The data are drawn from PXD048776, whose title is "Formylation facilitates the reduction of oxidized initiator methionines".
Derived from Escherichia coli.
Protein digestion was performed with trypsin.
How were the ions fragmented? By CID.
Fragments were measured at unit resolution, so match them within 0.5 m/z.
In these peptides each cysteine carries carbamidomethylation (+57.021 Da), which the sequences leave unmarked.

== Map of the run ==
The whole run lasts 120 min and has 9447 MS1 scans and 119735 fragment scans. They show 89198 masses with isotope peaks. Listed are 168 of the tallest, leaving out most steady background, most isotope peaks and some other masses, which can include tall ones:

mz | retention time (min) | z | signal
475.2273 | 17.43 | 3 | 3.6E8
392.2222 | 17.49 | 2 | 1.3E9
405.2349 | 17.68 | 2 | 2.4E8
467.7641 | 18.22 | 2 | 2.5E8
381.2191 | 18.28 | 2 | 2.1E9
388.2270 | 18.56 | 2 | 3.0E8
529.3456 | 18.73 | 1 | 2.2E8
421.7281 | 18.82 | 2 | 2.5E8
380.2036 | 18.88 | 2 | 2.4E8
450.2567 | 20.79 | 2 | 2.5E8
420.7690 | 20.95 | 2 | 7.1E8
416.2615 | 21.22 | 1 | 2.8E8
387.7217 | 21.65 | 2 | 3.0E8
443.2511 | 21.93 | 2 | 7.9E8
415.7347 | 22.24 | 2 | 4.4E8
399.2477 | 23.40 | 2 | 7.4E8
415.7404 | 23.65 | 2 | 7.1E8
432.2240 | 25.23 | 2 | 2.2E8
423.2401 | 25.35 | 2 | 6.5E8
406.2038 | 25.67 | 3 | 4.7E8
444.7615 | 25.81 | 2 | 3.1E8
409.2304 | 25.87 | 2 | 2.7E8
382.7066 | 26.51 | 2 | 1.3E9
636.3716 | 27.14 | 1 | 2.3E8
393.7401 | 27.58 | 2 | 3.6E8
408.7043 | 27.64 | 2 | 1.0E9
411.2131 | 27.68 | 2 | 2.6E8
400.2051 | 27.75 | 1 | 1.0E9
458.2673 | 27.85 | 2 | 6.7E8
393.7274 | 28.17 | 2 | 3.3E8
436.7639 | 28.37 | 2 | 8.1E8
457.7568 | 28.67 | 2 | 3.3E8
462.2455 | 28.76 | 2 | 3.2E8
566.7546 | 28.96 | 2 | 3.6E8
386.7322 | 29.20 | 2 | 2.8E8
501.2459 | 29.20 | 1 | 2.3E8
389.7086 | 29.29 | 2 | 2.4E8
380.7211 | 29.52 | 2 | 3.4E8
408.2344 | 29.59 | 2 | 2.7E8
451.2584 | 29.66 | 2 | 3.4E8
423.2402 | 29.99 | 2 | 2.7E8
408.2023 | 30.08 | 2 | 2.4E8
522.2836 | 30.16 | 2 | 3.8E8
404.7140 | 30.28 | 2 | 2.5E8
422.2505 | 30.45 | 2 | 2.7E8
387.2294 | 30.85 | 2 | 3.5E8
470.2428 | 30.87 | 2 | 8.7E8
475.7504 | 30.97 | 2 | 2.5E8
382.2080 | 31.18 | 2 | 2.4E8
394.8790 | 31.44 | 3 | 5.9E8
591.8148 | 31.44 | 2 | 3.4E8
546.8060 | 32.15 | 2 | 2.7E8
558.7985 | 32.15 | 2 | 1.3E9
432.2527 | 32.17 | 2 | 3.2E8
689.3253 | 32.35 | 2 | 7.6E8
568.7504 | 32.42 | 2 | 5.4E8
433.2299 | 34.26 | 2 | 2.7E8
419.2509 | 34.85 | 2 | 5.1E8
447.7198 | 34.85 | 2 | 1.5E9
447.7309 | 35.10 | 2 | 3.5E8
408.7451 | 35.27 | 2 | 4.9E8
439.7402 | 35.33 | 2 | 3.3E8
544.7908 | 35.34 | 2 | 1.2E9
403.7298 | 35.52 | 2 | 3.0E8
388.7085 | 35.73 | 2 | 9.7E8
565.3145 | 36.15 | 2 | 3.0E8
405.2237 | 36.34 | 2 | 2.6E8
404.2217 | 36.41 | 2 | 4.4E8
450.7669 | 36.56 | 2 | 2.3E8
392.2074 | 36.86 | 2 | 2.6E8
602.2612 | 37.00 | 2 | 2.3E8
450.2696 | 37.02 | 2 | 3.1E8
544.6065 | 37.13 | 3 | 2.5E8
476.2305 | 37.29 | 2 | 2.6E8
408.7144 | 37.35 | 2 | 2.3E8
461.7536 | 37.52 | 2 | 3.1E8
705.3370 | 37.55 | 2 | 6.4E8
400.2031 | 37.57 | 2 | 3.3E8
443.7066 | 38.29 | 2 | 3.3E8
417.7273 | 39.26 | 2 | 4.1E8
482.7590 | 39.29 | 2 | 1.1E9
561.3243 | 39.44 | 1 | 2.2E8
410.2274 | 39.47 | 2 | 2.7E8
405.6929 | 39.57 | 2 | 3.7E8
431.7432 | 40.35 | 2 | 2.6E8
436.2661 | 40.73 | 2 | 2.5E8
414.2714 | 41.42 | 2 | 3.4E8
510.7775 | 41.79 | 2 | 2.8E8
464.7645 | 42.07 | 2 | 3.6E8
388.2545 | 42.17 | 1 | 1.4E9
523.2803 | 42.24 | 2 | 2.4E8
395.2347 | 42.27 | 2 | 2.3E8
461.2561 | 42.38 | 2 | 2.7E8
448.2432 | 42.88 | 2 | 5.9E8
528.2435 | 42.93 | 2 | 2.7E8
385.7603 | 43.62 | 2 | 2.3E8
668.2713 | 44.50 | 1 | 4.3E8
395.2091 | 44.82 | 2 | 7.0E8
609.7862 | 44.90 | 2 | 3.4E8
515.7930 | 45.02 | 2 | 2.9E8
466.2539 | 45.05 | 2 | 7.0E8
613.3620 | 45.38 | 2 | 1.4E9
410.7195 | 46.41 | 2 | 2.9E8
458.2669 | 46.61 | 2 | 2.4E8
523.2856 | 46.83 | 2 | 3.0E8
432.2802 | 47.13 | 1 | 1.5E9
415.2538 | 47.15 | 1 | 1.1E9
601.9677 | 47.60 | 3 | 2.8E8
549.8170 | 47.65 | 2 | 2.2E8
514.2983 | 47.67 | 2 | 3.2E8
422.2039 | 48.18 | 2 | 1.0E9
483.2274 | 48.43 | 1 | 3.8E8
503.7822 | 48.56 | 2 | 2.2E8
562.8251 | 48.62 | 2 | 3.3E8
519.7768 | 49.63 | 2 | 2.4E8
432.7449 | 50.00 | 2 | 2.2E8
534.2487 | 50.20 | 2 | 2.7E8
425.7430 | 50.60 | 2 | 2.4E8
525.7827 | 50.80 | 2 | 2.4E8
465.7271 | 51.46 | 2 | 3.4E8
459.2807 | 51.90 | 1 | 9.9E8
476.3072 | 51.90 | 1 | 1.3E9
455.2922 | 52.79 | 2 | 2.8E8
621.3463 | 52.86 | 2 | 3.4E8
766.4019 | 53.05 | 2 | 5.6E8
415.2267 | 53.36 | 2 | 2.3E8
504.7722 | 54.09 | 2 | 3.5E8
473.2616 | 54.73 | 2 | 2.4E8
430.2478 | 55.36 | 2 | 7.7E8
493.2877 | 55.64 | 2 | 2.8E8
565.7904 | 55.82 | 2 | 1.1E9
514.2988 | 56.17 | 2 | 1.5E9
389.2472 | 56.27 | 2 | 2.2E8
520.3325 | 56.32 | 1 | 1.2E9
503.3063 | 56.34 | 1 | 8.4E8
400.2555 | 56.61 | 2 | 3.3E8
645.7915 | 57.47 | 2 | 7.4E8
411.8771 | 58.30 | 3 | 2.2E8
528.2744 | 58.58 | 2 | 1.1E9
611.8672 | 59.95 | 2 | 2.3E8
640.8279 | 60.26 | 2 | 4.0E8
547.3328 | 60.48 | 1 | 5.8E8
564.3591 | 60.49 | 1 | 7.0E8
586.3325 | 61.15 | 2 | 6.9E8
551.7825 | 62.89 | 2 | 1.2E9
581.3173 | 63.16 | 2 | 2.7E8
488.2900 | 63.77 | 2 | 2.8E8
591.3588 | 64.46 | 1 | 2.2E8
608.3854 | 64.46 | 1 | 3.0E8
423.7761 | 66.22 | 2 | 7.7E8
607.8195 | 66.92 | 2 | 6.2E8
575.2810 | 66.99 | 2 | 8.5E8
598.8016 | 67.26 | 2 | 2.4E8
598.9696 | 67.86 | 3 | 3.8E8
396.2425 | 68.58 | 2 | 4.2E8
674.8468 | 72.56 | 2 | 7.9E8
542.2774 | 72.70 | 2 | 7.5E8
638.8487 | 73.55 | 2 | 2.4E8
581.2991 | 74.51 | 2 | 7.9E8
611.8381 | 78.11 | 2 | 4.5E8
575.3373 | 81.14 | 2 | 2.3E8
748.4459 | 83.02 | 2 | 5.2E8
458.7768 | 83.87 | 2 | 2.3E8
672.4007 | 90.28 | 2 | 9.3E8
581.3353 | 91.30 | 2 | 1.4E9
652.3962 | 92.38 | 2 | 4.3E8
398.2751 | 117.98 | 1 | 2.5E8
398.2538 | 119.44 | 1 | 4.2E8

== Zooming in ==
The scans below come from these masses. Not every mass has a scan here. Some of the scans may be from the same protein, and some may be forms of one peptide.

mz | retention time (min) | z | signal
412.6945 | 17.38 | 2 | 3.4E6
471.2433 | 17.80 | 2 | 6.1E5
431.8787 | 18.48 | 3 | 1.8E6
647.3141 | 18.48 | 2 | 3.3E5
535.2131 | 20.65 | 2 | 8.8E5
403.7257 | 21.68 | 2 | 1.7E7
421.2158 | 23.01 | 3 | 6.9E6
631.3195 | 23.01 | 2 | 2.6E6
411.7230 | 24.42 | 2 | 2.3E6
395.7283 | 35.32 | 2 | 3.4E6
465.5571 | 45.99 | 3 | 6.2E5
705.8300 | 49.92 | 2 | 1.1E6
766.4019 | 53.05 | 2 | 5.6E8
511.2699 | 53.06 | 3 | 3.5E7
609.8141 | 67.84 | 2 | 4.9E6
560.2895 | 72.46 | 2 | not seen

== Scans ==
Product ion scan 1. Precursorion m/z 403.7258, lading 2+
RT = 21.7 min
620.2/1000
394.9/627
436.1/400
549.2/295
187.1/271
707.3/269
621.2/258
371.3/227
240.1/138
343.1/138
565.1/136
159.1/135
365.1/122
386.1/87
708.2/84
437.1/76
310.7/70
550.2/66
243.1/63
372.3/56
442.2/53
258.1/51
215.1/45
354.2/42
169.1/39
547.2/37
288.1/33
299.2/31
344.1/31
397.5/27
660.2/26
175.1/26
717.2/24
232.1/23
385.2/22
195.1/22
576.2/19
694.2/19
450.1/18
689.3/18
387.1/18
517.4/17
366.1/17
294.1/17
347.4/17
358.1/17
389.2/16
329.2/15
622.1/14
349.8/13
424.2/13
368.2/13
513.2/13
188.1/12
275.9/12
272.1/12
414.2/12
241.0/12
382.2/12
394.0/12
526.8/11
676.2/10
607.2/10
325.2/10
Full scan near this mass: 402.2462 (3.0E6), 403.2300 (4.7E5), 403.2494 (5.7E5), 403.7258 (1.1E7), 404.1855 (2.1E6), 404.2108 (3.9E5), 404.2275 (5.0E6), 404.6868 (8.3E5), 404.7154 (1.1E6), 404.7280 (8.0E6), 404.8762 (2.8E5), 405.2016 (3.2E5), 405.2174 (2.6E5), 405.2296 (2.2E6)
Leading candidate: VSAIAAM(+15.99)K - almost certain, 99%
From: Biotin carboxylase (accC, Q8X9B6)
Assignments: y3 at 365.1 | y4 at 436.1 | y5 at 549.2 | y6 at 620.2 | y6^2 at 310.7 | y7 at 707.3 | b2 at 187.1 | b3 at 258.1 | b5 at 442.2 | b7 at 660.2 | b2-18 at 169.1 | b3-18 at 240.1 | a2 at 159.1 | a4 at 343.1 | precursor-18^2 at 394.9 | y3 iso1 at 366.1 | y4 iso1 at 437.1 | y5 iso1 at 550.2 | y6 iso1 at 621.2 | y7 iso1 at 708.2

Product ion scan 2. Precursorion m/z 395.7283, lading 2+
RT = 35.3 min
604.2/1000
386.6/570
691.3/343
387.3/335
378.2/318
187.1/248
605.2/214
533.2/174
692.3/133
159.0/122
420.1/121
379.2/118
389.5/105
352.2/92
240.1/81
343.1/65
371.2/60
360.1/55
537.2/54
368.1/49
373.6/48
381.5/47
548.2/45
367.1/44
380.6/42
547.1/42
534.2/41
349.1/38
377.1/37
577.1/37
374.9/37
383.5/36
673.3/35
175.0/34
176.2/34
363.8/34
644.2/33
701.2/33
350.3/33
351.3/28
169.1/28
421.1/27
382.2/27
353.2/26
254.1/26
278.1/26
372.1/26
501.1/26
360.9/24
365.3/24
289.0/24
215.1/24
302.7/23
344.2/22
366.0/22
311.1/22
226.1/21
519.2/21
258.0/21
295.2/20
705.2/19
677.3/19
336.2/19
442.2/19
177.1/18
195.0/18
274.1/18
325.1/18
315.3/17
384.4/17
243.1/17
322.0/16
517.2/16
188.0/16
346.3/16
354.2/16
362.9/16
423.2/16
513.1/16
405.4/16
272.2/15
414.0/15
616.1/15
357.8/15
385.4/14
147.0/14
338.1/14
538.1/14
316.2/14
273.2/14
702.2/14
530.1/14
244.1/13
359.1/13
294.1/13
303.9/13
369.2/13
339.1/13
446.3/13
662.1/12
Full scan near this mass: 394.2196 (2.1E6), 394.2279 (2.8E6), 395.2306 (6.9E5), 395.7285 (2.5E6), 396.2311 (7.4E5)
Relative to scan 1, the neutral mass is about 16.00 Da lighter. Shared peaks include that scan's b2 and b3. Shifted by that mass: scan 1's b7 to 644.2, y3 to 349.1, y4 to 420.1, y5 to 533.2, y6 to 604.2.
Leading candidate: VSAIAAMK - almost certain, 99%
From: Biotin carboxylase (accC, Q8X9B6)
Assignments: y2 at 278.1 | y3 at 349.1 | y4 at 420.1 | y5 at 533.2 | y6 at 604.2 | y7 at 691.3 | b2 at 187.1 | b3 at 258.0 | b4 at 371.2 | b7 at 644.2 | y7-18 at 673.3 | b3-18 at 240.1 | a2 at 159.0 | precursor-18^2 at 386.6 | y4 iso1 at 421.1 | y5 iso1 at 534.2 | y6 iso1 at 605.2 | y7 iso1 at 692.3

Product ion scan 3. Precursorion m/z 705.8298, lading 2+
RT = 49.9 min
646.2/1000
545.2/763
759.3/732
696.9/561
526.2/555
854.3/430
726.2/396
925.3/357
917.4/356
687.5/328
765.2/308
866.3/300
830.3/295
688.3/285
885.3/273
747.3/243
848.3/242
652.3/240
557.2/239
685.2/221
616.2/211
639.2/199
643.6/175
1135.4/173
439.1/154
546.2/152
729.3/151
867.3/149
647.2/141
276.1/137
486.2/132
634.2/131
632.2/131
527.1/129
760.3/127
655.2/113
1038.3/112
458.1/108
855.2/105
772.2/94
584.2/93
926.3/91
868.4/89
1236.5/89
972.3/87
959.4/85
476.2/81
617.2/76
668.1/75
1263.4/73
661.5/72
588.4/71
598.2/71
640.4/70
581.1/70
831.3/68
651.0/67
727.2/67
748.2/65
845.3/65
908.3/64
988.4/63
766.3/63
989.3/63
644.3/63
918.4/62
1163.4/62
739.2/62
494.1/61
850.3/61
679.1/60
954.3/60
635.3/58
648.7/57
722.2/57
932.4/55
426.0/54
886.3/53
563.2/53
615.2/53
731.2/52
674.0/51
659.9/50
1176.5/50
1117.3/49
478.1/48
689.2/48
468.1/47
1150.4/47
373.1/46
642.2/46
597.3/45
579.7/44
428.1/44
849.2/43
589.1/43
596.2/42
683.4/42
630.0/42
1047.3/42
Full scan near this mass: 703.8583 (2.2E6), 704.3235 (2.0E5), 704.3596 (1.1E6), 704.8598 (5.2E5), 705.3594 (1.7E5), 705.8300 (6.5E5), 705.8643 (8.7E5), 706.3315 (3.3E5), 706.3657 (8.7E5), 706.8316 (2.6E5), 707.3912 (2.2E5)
Leading candidate: GDAELAQSISM(+31.99)TR - highly likely, 90%
From: Biotin carboxylase (accC, Q8X9B6)
Assignments: y2 at 276.1 | y3 at 439.1 | y4 at 526.2 | y5 at 639.2 | y6 at 726.2 | y7 at 854.3 | y8 at 925.3 | y9 at 1038.3 | y10^2 at 584.2 | b4 at 373.1 | b5 at 486.2 | b6 at 557.2 | b7 at 685.2 | b8 at 772.2 | b9 at 885.3 | b10 at 972.3 | b11 at 1135.4 | b12 at 1236.5 | y8-17 at 908.3 | y10-17 at 1150.4 | b5-18 at 468.1 | b10-18 at 954.3 | b11-18 at 1117.3 | a5 at 458.1 | precursor-18^2 at 696.9 | y4 iso1 at 527.1 | y5 iso1 at 640.4 | y6 iso1 at 727.2 | y7 iso1 at 855.2 | b9 iso1 at 886.3 | y8 iso1 at 926.3

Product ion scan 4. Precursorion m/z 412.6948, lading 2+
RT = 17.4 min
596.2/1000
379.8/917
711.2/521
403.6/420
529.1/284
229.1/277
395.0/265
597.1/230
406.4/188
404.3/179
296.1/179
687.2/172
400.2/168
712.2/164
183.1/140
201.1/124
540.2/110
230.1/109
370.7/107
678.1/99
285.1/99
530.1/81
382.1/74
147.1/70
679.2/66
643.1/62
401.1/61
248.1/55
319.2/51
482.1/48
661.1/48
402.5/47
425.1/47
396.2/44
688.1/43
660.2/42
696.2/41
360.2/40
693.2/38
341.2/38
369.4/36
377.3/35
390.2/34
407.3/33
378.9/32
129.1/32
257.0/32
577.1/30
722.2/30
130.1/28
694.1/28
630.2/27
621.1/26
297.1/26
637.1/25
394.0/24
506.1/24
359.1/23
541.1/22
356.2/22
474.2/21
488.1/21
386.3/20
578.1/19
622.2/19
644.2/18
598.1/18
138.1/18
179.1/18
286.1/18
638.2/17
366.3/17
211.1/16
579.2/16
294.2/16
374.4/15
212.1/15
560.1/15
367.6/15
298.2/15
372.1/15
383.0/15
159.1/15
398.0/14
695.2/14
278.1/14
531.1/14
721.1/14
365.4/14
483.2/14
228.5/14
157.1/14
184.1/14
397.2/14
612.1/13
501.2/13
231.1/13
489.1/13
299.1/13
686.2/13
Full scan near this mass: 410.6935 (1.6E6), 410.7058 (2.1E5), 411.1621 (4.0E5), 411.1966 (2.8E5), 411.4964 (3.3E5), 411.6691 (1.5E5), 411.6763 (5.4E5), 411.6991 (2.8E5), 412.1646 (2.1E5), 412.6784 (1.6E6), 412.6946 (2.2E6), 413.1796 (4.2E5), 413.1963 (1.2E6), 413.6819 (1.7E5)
Leading candidate: LDNM(+31.99)ATK - highly likely, 90%
From: Major outer membrane lipoprotein Lpp (lpp, P69778)
Assignments: y1 at 147.1 | y2 at 248.1 | y3 at 319.2 | y4 at 482.1 | y5 at 596.2 | y6 at 711.2 | b2 at 229.1 | b4 at 506.1 | b5 at 577.1 | b6 at 678.1 | y1-18 at 129.1 | y6-18 at 693.2 | b4-18 at 488.1 | b6-18 at 660.2 | b6-17 at 661.1 | a2 at 201.1 | precursor-18^2 at 403.6 | y4 iso1 at 483.2 | y5 iso1 at 597.1 | y6 iso1 at 712.2

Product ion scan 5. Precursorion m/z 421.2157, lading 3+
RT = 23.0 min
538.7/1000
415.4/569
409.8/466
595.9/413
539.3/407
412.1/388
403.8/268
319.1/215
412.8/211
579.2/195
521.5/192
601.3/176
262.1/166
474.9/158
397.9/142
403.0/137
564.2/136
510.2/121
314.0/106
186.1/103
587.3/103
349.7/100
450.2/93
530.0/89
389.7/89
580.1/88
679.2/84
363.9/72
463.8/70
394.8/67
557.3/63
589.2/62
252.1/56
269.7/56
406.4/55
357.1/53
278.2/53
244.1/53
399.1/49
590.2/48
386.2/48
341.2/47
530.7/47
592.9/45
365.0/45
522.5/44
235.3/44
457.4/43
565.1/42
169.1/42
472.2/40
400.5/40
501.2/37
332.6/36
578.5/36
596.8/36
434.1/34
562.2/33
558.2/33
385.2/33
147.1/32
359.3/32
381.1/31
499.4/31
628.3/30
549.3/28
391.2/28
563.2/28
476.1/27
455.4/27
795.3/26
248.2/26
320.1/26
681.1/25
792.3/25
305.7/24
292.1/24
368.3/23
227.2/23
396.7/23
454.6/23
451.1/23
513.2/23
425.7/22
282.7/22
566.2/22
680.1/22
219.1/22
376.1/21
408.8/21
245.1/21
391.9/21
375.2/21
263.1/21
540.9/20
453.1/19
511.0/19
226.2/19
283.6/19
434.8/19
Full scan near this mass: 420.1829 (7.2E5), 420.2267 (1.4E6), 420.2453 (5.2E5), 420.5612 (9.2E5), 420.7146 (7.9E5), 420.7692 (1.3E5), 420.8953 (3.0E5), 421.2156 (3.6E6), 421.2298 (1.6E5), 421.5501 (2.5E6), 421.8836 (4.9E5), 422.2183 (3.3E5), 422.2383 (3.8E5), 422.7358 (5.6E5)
Relative to scan 4, this peptide measures about 437.25 Da heavier. The peaks in common include scan 4's y1, y2 and y3.
Leading candidate: ANQRLDNMATK - almost certain, 99%
From: Major outer membrane lipoprotein Lpp (lpp, P69778)
Assignments: y1 at 147.1 | y2 at 248.2 | y3 at 319.1 | y4 at 450.2 | y5 at 564.2 | y6 at 679.2 | y7 at 792.3 | y8^2 at 474.9 | y9^2 at 538.7 | y10^2 at 595.9 | b2 at 186.1 | b3 at 314.0 | b6^2 at 349.7 | precursor-18^3 at 415.4 | y4 iso1 at 451.1 | y5 iso1 at 565.1 | y6 iso1 at 680.1

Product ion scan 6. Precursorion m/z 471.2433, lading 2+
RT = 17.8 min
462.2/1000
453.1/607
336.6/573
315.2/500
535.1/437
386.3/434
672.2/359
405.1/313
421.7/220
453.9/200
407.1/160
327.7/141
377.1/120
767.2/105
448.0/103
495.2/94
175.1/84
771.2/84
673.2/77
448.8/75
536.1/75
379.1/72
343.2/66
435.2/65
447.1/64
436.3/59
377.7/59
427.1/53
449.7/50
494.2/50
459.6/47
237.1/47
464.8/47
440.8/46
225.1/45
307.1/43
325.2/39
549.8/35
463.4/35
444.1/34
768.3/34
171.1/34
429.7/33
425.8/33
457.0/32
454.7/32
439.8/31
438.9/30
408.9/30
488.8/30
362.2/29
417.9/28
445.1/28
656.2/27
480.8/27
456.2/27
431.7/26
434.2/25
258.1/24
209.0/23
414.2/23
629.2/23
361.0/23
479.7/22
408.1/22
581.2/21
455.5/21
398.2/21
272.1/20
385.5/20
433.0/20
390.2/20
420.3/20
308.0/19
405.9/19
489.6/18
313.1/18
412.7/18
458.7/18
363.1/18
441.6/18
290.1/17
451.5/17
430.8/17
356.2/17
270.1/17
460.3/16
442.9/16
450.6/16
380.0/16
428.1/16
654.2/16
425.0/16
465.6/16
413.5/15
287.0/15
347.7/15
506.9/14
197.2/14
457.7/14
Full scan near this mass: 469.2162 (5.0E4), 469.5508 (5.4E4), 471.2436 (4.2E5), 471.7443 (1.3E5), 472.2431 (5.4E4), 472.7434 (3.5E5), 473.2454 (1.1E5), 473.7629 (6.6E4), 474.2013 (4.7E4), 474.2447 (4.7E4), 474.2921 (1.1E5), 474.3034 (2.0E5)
Leading candidate: VAVHSSADR - almost certain, 99%
From: Biotin carboxylase (accC, Q8X9B6)
Assignments: y1 at 175.1 | y3 at 361.0 | y4 at 448.0 | y5 at 535.1 | y6 at 672.2 | y6^2 at 336.6 | y7 at 771.2 | y7^2 at 386.3 | y8^2 at 421.7 | b2 at 171.1 | b4 at 407.1 | b5 at 494.2 | b6 at 581.2 | b8 at 767.2 | y6-18^2 at 327.7 | y7-18^2 at 377.1 | precursor-18^2 at 462.2 | b4 iso1 at 408.1 | y5 iso1 at 536.1 | y6 iso1 at 673.2 | b8 iso1 at 768.3

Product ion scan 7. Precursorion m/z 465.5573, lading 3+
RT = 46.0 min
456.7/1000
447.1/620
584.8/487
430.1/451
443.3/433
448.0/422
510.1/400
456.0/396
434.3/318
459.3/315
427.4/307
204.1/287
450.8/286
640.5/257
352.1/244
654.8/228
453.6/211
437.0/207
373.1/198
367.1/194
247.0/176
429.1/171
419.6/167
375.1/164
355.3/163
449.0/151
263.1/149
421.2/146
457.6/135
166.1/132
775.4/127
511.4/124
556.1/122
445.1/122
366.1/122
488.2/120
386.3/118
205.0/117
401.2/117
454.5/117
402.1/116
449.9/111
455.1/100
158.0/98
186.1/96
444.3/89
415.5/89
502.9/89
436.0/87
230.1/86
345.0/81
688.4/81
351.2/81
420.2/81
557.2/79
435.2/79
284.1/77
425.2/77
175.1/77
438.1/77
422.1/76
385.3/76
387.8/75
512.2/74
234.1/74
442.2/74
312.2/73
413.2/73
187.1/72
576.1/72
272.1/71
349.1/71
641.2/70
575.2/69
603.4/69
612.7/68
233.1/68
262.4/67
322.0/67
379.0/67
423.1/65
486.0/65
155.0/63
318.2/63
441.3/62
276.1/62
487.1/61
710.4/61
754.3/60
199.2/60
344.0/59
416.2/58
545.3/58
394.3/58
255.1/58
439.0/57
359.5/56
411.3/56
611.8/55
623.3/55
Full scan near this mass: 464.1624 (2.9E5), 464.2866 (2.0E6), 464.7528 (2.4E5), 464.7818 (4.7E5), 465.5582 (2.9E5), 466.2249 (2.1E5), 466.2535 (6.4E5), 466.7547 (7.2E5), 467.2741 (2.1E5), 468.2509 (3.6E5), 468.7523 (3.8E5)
Relative to scan 3, the neutral mass is about 15.99 Da lighter. The peaks in common include that scan's b4 and y2. Moved by the same mass: scan 3's y4 to 510.1, y5 to 623.3, y6 to 710.4.
Leading candidate: GDAELAQSISM(+15.99)TR - almost certain, 99%
From: Biotin carboxylase (accC, Q8X9B6)
Assignments: y1 at 175.1 | y2 at 276.1 | y4 at 510.1 | y5 at 623.3 | y6 at 710.4 | y8^2 at 455.1 | b4 at 373.1 | b9^2 at 443.3 | b9-18^2 at 434.3

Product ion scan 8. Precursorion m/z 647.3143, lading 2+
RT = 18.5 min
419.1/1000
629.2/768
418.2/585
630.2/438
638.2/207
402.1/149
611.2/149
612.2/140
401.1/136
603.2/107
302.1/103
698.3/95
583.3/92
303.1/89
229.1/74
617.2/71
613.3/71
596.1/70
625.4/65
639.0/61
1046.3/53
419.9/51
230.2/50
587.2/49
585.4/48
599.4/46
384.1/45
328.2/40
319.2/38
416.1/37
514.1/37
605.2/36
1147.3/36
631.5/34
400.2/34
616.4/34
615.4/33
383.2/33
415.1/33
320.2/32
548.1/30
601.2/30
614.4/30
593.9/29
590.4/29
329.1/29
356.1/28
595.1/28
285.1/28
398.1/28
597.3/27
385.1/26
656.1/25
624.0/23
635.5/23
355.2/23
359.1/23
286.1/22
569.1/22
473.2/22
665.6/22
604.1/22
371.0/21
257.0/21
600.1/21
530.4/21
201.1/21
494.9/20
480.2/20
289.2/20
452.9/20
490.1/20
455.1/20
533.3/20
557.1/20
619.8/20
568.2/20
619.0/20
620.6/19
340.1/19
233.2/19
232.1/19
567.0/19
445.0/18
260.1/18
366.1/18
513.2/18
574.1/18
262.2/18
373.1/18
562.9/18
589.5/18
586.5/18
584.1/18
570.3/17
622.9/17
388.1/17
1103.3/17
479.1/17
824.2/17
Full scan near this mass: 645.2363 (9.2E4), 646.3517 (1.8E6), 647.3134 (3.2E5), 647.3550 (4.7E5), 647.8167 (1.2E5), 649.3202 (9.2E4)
Leading candidate: ANQRLDNM(+31.99)ATK - about even, 40%
From: Major outer membrane lipoprotein Lpp (lpp, P69778), if the peptide is right
Assignments: y3 at 319.2 | y5 at 596.1 | b5 at 583.3 | b6 at 698.3 | b9 at 1046.3 | b10 at 1147.3 | y3-17 at 302.1 | y10-18^2 or y10-17^2 at 603.2 | precursor-18^2 at 638.2 | b5 iso1 at 584.1 | y5 iso1 at 597.3

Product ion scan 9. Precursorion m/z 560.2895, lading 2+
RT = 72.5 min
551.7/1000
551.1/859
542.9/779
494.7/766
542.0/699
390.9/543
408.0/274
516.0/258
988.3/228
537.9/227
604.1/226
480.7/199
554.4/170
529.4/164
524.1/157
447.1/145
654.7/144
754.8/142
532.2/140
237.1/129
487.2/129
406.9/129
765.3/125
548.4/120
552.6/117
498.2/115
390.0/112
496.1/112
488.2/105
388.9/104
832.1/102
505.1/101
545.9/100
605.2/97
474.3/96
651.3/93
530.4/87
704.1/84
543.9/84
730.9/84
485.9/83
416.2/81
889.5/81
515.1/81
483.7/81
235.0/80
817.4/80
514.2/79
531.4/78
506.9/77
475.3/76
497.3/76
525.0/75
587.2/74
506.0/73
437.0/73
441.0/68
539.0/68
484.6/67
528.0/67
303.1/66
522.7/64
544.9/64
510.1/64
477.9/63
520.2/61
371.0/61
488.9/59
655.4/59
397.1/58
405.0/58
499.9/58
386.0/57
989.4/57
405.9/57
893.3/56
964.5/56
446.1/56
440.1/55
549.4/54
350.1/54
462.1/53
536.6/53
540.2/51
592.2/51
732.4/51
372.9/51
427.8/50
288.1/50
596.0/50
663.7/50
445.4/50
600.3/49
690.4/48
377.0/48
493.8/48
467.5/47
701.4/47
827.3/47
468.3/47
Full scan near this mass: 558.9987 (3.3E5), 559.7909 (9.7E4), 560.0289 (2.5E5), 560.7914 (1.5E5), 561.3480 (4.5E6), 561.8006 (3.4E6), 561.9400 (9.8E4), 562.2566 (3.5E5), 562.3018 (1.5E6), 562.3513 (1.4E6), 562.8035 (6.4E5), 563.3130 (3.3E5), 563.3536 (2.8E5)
Leading candidate: VADAM(+31.99)LAQGVI - about even, 50%
From: NADP-specific glutamate dehydrogenase (gdhA, P00370), if the peptide is right
Assignments: y3 at 288.1 | y4 at 416.2 | y5 at 487.2 | y6 at 600.3 | b5 at 520.2 | b7 at 704.1 | b9 at 889.5 | b10 at 988.3 | precursor-18^2 at 551.7 | b10 iso1 at 989.4

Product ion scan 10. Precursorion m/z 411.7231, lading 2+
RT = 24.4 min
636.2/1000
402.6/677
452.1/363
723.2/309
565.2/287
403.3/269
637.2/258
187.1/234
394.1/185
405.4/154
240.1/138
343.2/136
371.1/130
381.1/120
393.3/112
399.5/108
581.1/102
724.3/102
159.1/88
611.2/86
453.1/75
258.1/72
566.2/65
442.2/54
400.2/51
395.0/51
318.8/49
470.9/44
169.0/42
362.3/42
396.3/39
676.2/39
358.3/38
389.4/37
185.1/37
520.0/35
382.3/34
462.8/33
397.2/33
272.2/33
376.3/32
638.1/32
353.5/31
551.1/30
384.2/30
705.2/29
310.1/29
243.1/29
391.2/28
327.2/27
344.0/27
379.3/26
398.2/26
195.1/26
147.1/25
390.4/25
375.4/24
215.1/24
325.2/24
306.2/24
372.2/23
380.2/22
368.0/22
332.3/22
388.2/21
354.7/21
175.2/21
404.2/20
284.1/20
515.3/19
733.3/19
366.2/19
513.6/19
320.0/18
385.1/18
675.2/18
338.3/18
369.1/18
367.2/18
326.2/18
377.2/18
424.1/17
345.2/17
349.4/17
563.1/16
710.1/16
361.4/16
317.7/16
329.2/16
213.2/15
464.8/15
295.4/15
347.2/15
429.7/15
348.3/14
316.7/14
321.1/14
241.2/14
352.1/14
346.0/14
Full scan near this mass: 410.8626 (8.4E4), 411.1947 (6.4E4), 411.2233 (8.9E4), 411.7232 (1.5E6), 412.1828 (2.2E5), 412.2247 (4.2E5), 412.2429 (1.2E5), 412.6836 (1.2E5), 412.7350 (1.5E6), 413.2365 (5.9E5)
Against scan 2, this peptide measures about 31.99 Da heavier. The peaks in common include that scan's b2, b3 and b4. Moved by the same mass: that scan's b7 to 676.2, y2 to 310.1, y3 to 381.1, y4 to 452.1, y5 to 565.2.
Leading candidate: VSAIAAM(+31.99)K - highly likely, 90%
From: Biotin carboxylase (accC, Q8X9B6)
Assignments: y1 at 147.1 | y2 at 310.1 | y3 at 381.1 | y4 at 452.1 | y5 at 565.2 | y6 at 636.2 | y7 at 723.2 | b2 at 187.1 | b3 at 258.1 | b4 at 371.1 | b5 at 442.2 | b7 at 676.2 | b2-18 at 169.0 | b3-18 at 240.1 | a2 at 159.1 | a4 at 343.2 | precursor-18^2 at 402.6 | b4 iso1 at 372.2 | y3 iso1 at 382.3 | y4 iso1 at 453.1 | y5 iso1 at 566.2 | y6 iso1 at 637.2 | y7 iso1 at 724.3

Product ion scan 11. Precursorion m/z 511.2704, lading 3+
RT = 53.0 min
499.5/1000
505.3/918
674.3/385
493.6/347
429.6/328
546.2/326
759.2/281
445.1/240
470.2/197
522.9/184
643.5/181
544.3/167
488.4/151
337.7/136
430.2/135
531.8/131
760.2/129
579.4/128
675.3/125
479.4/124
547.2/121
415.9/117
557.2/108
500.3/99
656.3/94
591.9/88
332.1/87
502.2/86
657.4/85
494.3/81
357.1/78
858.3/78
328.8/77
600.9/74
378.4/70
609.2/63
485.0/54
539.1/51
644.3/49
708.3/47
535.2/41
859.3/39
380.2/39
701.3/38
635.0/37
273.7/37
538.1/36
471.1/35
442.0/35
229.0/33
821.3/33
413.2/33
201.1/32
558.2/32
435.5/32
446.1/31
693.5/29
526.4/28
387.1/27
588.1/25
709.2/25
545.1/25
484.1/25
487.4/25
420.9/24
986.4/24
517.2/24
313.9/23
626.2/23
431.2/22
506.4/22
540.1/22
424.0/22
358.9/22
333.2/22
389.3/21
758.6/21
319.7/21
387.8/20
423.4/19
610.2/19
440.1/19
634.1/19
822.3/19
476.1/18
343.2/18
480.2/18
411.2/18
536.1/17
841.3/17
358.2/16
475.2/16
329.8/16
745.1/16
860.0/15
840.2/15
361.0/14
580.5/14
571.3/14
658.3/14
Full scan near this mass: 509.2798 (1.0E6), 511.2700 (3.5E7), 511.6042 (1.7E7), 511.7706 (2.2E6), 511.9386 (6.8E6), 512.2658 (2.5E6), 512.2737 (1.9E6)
Leading candidate: IDQLSSDVQTLNAK - almost certain, 99%
From: Major outer membrane lipoprotein Lpp (lpp, P69778)
Assignments: y3 at 332.1 | y4 at 445.1 | y5 at 546.2 | y6 at 674.3 | y6^2 at 337.7 | y7^2 at 387.1 | y9^2 at 488.4 | y10^2 at 531.8 | b2 at 229.0 | b3 at 357.1 | b4 at 470.2 | b5 at 557.2 | b7 at 759.2 | b8 at 858.3 | b8^2 at 429.6 | b9 at 986.4 | b9^2 at 493.6 | b10^2 at 544.3 | y6-18 at 656.3 | y9-18^2 at 479.4 | y11-18^2 at 579.4 | y12-18^2 at 643.5 | b6-18 at 626.2 | b11-18^2 at 591.9 | precursor-18^3 at 505.3 | b3 iso1 at 358.2 | y4 iso1 at 446.1 | b4 iso1 at 471.1 | y5 iso1 at 547.2 | b5 iso1 at 558.2 | y6 iso1 at 675.3 | b7 iso1 at 760.2 | b8 iso1 at 859.3

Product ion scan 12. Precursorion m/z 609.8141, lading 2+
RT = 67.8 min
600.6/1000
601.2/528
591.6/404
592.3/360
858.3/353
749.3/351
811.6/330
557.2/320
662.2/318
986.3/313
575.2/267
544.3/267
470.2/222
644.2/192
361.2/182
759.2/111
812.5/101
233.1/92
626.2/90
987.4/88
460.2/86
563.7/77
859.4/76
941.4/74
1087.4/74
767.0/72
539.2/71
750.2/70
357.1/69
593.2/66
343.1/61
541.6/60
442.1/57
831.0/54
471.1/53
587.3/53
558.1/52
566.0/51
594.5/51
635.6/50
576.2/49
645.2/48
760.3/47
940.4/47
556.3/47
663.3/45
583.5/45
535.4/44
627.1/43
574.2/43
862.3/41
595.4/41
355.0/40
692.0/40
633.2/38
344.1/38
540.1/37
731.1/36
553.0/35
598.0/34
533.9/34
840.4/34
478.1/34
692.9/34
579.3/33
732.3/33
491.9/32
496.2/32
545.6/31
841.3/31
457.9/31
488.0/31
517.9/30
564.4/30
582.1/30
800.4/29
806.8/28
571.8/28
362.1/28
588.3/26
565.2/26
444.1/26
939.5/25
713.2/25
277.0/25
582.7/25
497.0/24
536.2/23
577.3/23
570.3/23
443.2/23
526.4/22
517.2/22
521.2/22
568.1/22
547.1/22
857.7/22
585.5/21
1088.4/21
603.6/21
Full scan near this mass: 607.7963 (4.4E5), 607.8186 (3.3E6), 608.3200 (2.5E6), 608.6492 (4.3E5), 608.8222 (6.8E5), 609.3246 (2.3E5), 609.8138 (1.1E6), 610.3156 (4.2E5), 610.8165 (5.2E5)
Relative to scan 11, this peptide measures about 313.18 Da lighter. Shared peaks include that scan's b3, b4, b5, b7, b8 and b9. Moved by the same mass: scan 11's y5 to 233.1 (y2 here), y6 to 361.2 (y3 here).
Leading candidate: IDQLSSDVQTL - almost certain, 99%
From: Major outer membrane lipoprotein Lpp (lpp, P69778)
Assignments: y2 at 233.1 | y3 at 361.2 | y4 at 460.2 | y5 at 575.2 | y6 at 662.2 | y7 at 749.3 | y8 at 862.3 | b3 at 357.1 | b4 at 470.2 | b5 at 557.2 | b6 at 644.2 | b7 at 759.2 | b8 at 858.3 | b9 at 986.3 | y3-18 at 343.1 | b5-18 at 539.2 | b6-18 at 626.2 | b8-18 at 840.4 | precursor-18^2 at 600.6 | y3 iso1 at 362.1 | b4 iso1 at 471.1 | y5 iso1 at 576.2 | y6 iso1 at 663.3 | y7 iso1 at 750.2 | b7 iso1 at 760.3 | b8 iso1 at 859.4 | b9 iso1 at 987.4

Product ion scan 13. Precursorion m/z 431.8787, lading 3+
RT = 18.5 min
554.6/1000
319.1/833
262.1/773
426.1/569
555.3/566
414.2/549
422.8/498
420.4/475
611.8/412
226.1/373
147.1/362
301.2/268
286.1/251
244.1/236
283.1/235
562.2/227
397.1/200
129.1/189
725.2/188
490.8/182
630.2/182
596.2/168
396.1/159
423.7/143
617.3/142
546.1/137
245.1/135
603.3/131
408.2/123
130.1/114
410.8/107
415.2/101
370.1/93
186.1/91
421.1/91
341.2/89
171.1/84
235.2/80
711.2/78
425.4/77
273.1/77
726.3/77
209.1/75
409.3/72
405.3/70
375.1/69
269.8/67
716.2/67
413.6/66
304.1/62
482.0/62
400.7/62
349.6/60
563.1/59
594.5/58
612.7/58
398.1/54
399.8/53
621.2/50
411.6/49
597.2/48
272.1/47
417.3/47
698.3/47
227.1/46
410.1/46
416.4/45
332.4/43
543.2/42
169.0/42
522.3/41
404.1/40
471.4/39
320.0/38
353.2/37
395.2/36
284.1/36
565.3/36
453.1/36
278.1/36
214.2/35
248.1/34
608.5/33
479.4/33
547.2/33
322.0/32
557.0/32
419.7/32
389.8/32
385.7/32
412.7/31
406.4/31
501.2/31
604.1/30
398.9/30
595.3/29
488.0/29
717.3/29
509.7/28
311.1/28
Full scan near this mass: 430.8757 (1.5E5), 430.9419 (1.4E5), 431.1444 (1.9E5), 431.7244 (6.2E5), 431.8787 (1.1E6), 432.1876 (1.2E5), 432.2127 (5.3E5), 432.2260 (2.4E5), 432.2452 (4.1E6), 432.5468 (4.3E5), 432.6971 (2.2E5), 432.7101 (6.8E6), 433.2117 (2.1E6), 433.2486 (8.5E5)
Relative to scan 5, the neutral mass is about 31.99 Da heavier. Recurring here: that scan's b2, y1, y2 and y3. Shifted by that mass, divided by the ion's charge: scan 5's y5 to 596.2, y6 to 711.2, y8^2 to 490.8, y9^2 to 554.6, y10^2 to 611.8.
Leading candidate: ANQRLDNM(+31.99)ATK - highly likely, 90%
From: Major outer membrane lipoprotein Lpp (lpp, P69778)
Assignments: y1 at 147.1 | y2 at 248.1 | y3 at 319.1 | y5 at 596.2 | y6 at 711.2 | y8^2 at 490.8 | y9^2 at 554.6 | y10^2 at 611.8 | b2 at 186.1 | b6 at 698.3 | y1-18 at 129.1 | y3-18 at 301.2 | b5-18^2 at 283.1 | a3 at 286.1 | precursor-18^3 at 426.1 | y5 iso1 at 597.2

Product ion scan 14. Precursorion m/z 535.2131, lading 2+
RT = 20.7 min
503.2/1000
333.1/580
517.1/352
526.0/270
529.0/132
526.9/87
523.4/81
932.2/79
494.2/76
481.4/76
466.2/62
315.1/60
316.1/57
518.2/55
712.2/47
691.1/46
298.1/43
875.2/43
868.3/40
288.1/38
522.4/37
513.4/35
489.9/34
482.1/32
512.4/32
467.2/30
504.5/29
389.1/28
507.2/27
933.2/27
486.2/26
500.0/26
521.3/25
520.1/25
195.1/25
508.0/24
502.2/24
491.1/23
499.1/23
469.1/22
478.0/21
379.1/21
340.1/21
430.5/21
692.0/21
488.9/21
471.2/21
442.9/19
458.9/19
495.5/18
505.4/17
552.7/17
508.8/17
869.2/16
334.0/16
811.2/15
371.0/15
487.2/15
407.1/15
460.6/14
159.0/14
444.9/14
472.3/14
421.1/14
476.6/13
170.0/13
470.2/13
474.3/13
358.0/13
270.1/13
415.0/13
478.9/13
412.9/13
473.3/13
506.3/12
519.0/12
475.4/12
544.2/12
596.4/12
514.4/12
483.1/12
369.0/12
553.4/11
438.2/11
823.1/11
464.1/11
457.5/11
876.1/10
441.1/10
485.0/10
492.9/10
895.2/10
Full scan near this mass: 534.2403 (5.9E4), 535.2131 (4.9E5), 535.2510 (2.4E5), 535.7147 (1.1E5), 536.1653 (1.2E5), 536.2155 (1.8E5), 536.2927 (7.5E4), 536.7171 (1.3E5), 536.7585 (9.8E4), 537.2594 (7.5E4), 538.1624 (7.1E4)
Leading candidate: HGM(+31.99)GFEGM(+15.99)R - about even, 40%
From: NADP-specific glutamate dehydrogenase (gdhA, P00370), if the peptide is right
Assignments: y3 at 379.1 | y6 at 712.2 | y7 at 875.2 | y8 at 932.2 | b2 at 195.1 | b6 at 691.1 | b3-18 at 340.1 | precursor-18^2 at 526.0 | b6 iso1 at 692.0 | y7 iso1 at 876.1 | y8 iso1 at 933.2

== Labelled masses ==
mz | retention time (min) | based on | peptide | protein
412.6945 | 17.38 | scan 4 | LDNM(+31.99)ATK | lpp
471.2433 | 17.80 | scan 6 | VAVHSSADR | accC
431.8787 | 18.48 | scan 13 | ANQRLDNM(+31.99)ATK | lpp
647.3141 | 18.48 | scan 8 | ANQRLDNM(+31.99)ATK (only a guess) | lpp, if the peptide is right
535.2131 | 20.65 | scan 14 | HGM(+31.99)GFEGM(+15.99)R (only a guess) | gdhA, if the peptide is right
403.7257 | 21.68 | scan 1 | VSAIAAM(+15.99)K | accC
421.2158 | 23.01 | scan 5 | ANQRLDNMATK | lpp
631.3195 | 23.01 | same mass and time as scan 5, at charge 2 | ANQRLDNMATK | lpp
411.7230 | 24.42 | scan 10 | VSAIAAM(+31.99)K | accC
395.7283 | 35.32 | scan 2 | VSAIAAMK | accC
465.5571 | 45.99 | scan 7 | GDAELAQSISM(+15.99)TR | accC
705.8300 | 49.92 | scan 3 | GDAELAQSISM(+31.99)TR | accC
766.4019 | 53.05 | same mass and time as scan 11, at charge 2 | IDQLSSDVQTLNAK | lpp
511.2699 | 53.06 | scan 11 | IDQLSSDVQTLNAK | lpp
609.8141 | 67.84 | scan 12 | IDQLSSDVQTL | lpp
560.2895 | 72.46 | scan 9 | VADAM(+31.99)LAQGVI (uncertain) | gdhA, if the peptide is right

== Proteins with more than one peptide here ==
- Scans 1, 2, 3, 6, 7 and 10: 3 peptides of Biotin carboxylase (accC, Q8X9B6). These scans cover residues 29-37, 117-124 and 174-186 of its 449 residues.
- Scans 4, 5, 11, 12 and 13: 4 peptides of Major outer membrane lipoprotein Lpp (lpp, P69778). These scans cover residues 27-40 and 65-75 of its 78 residues. Scan 8 may belong here too.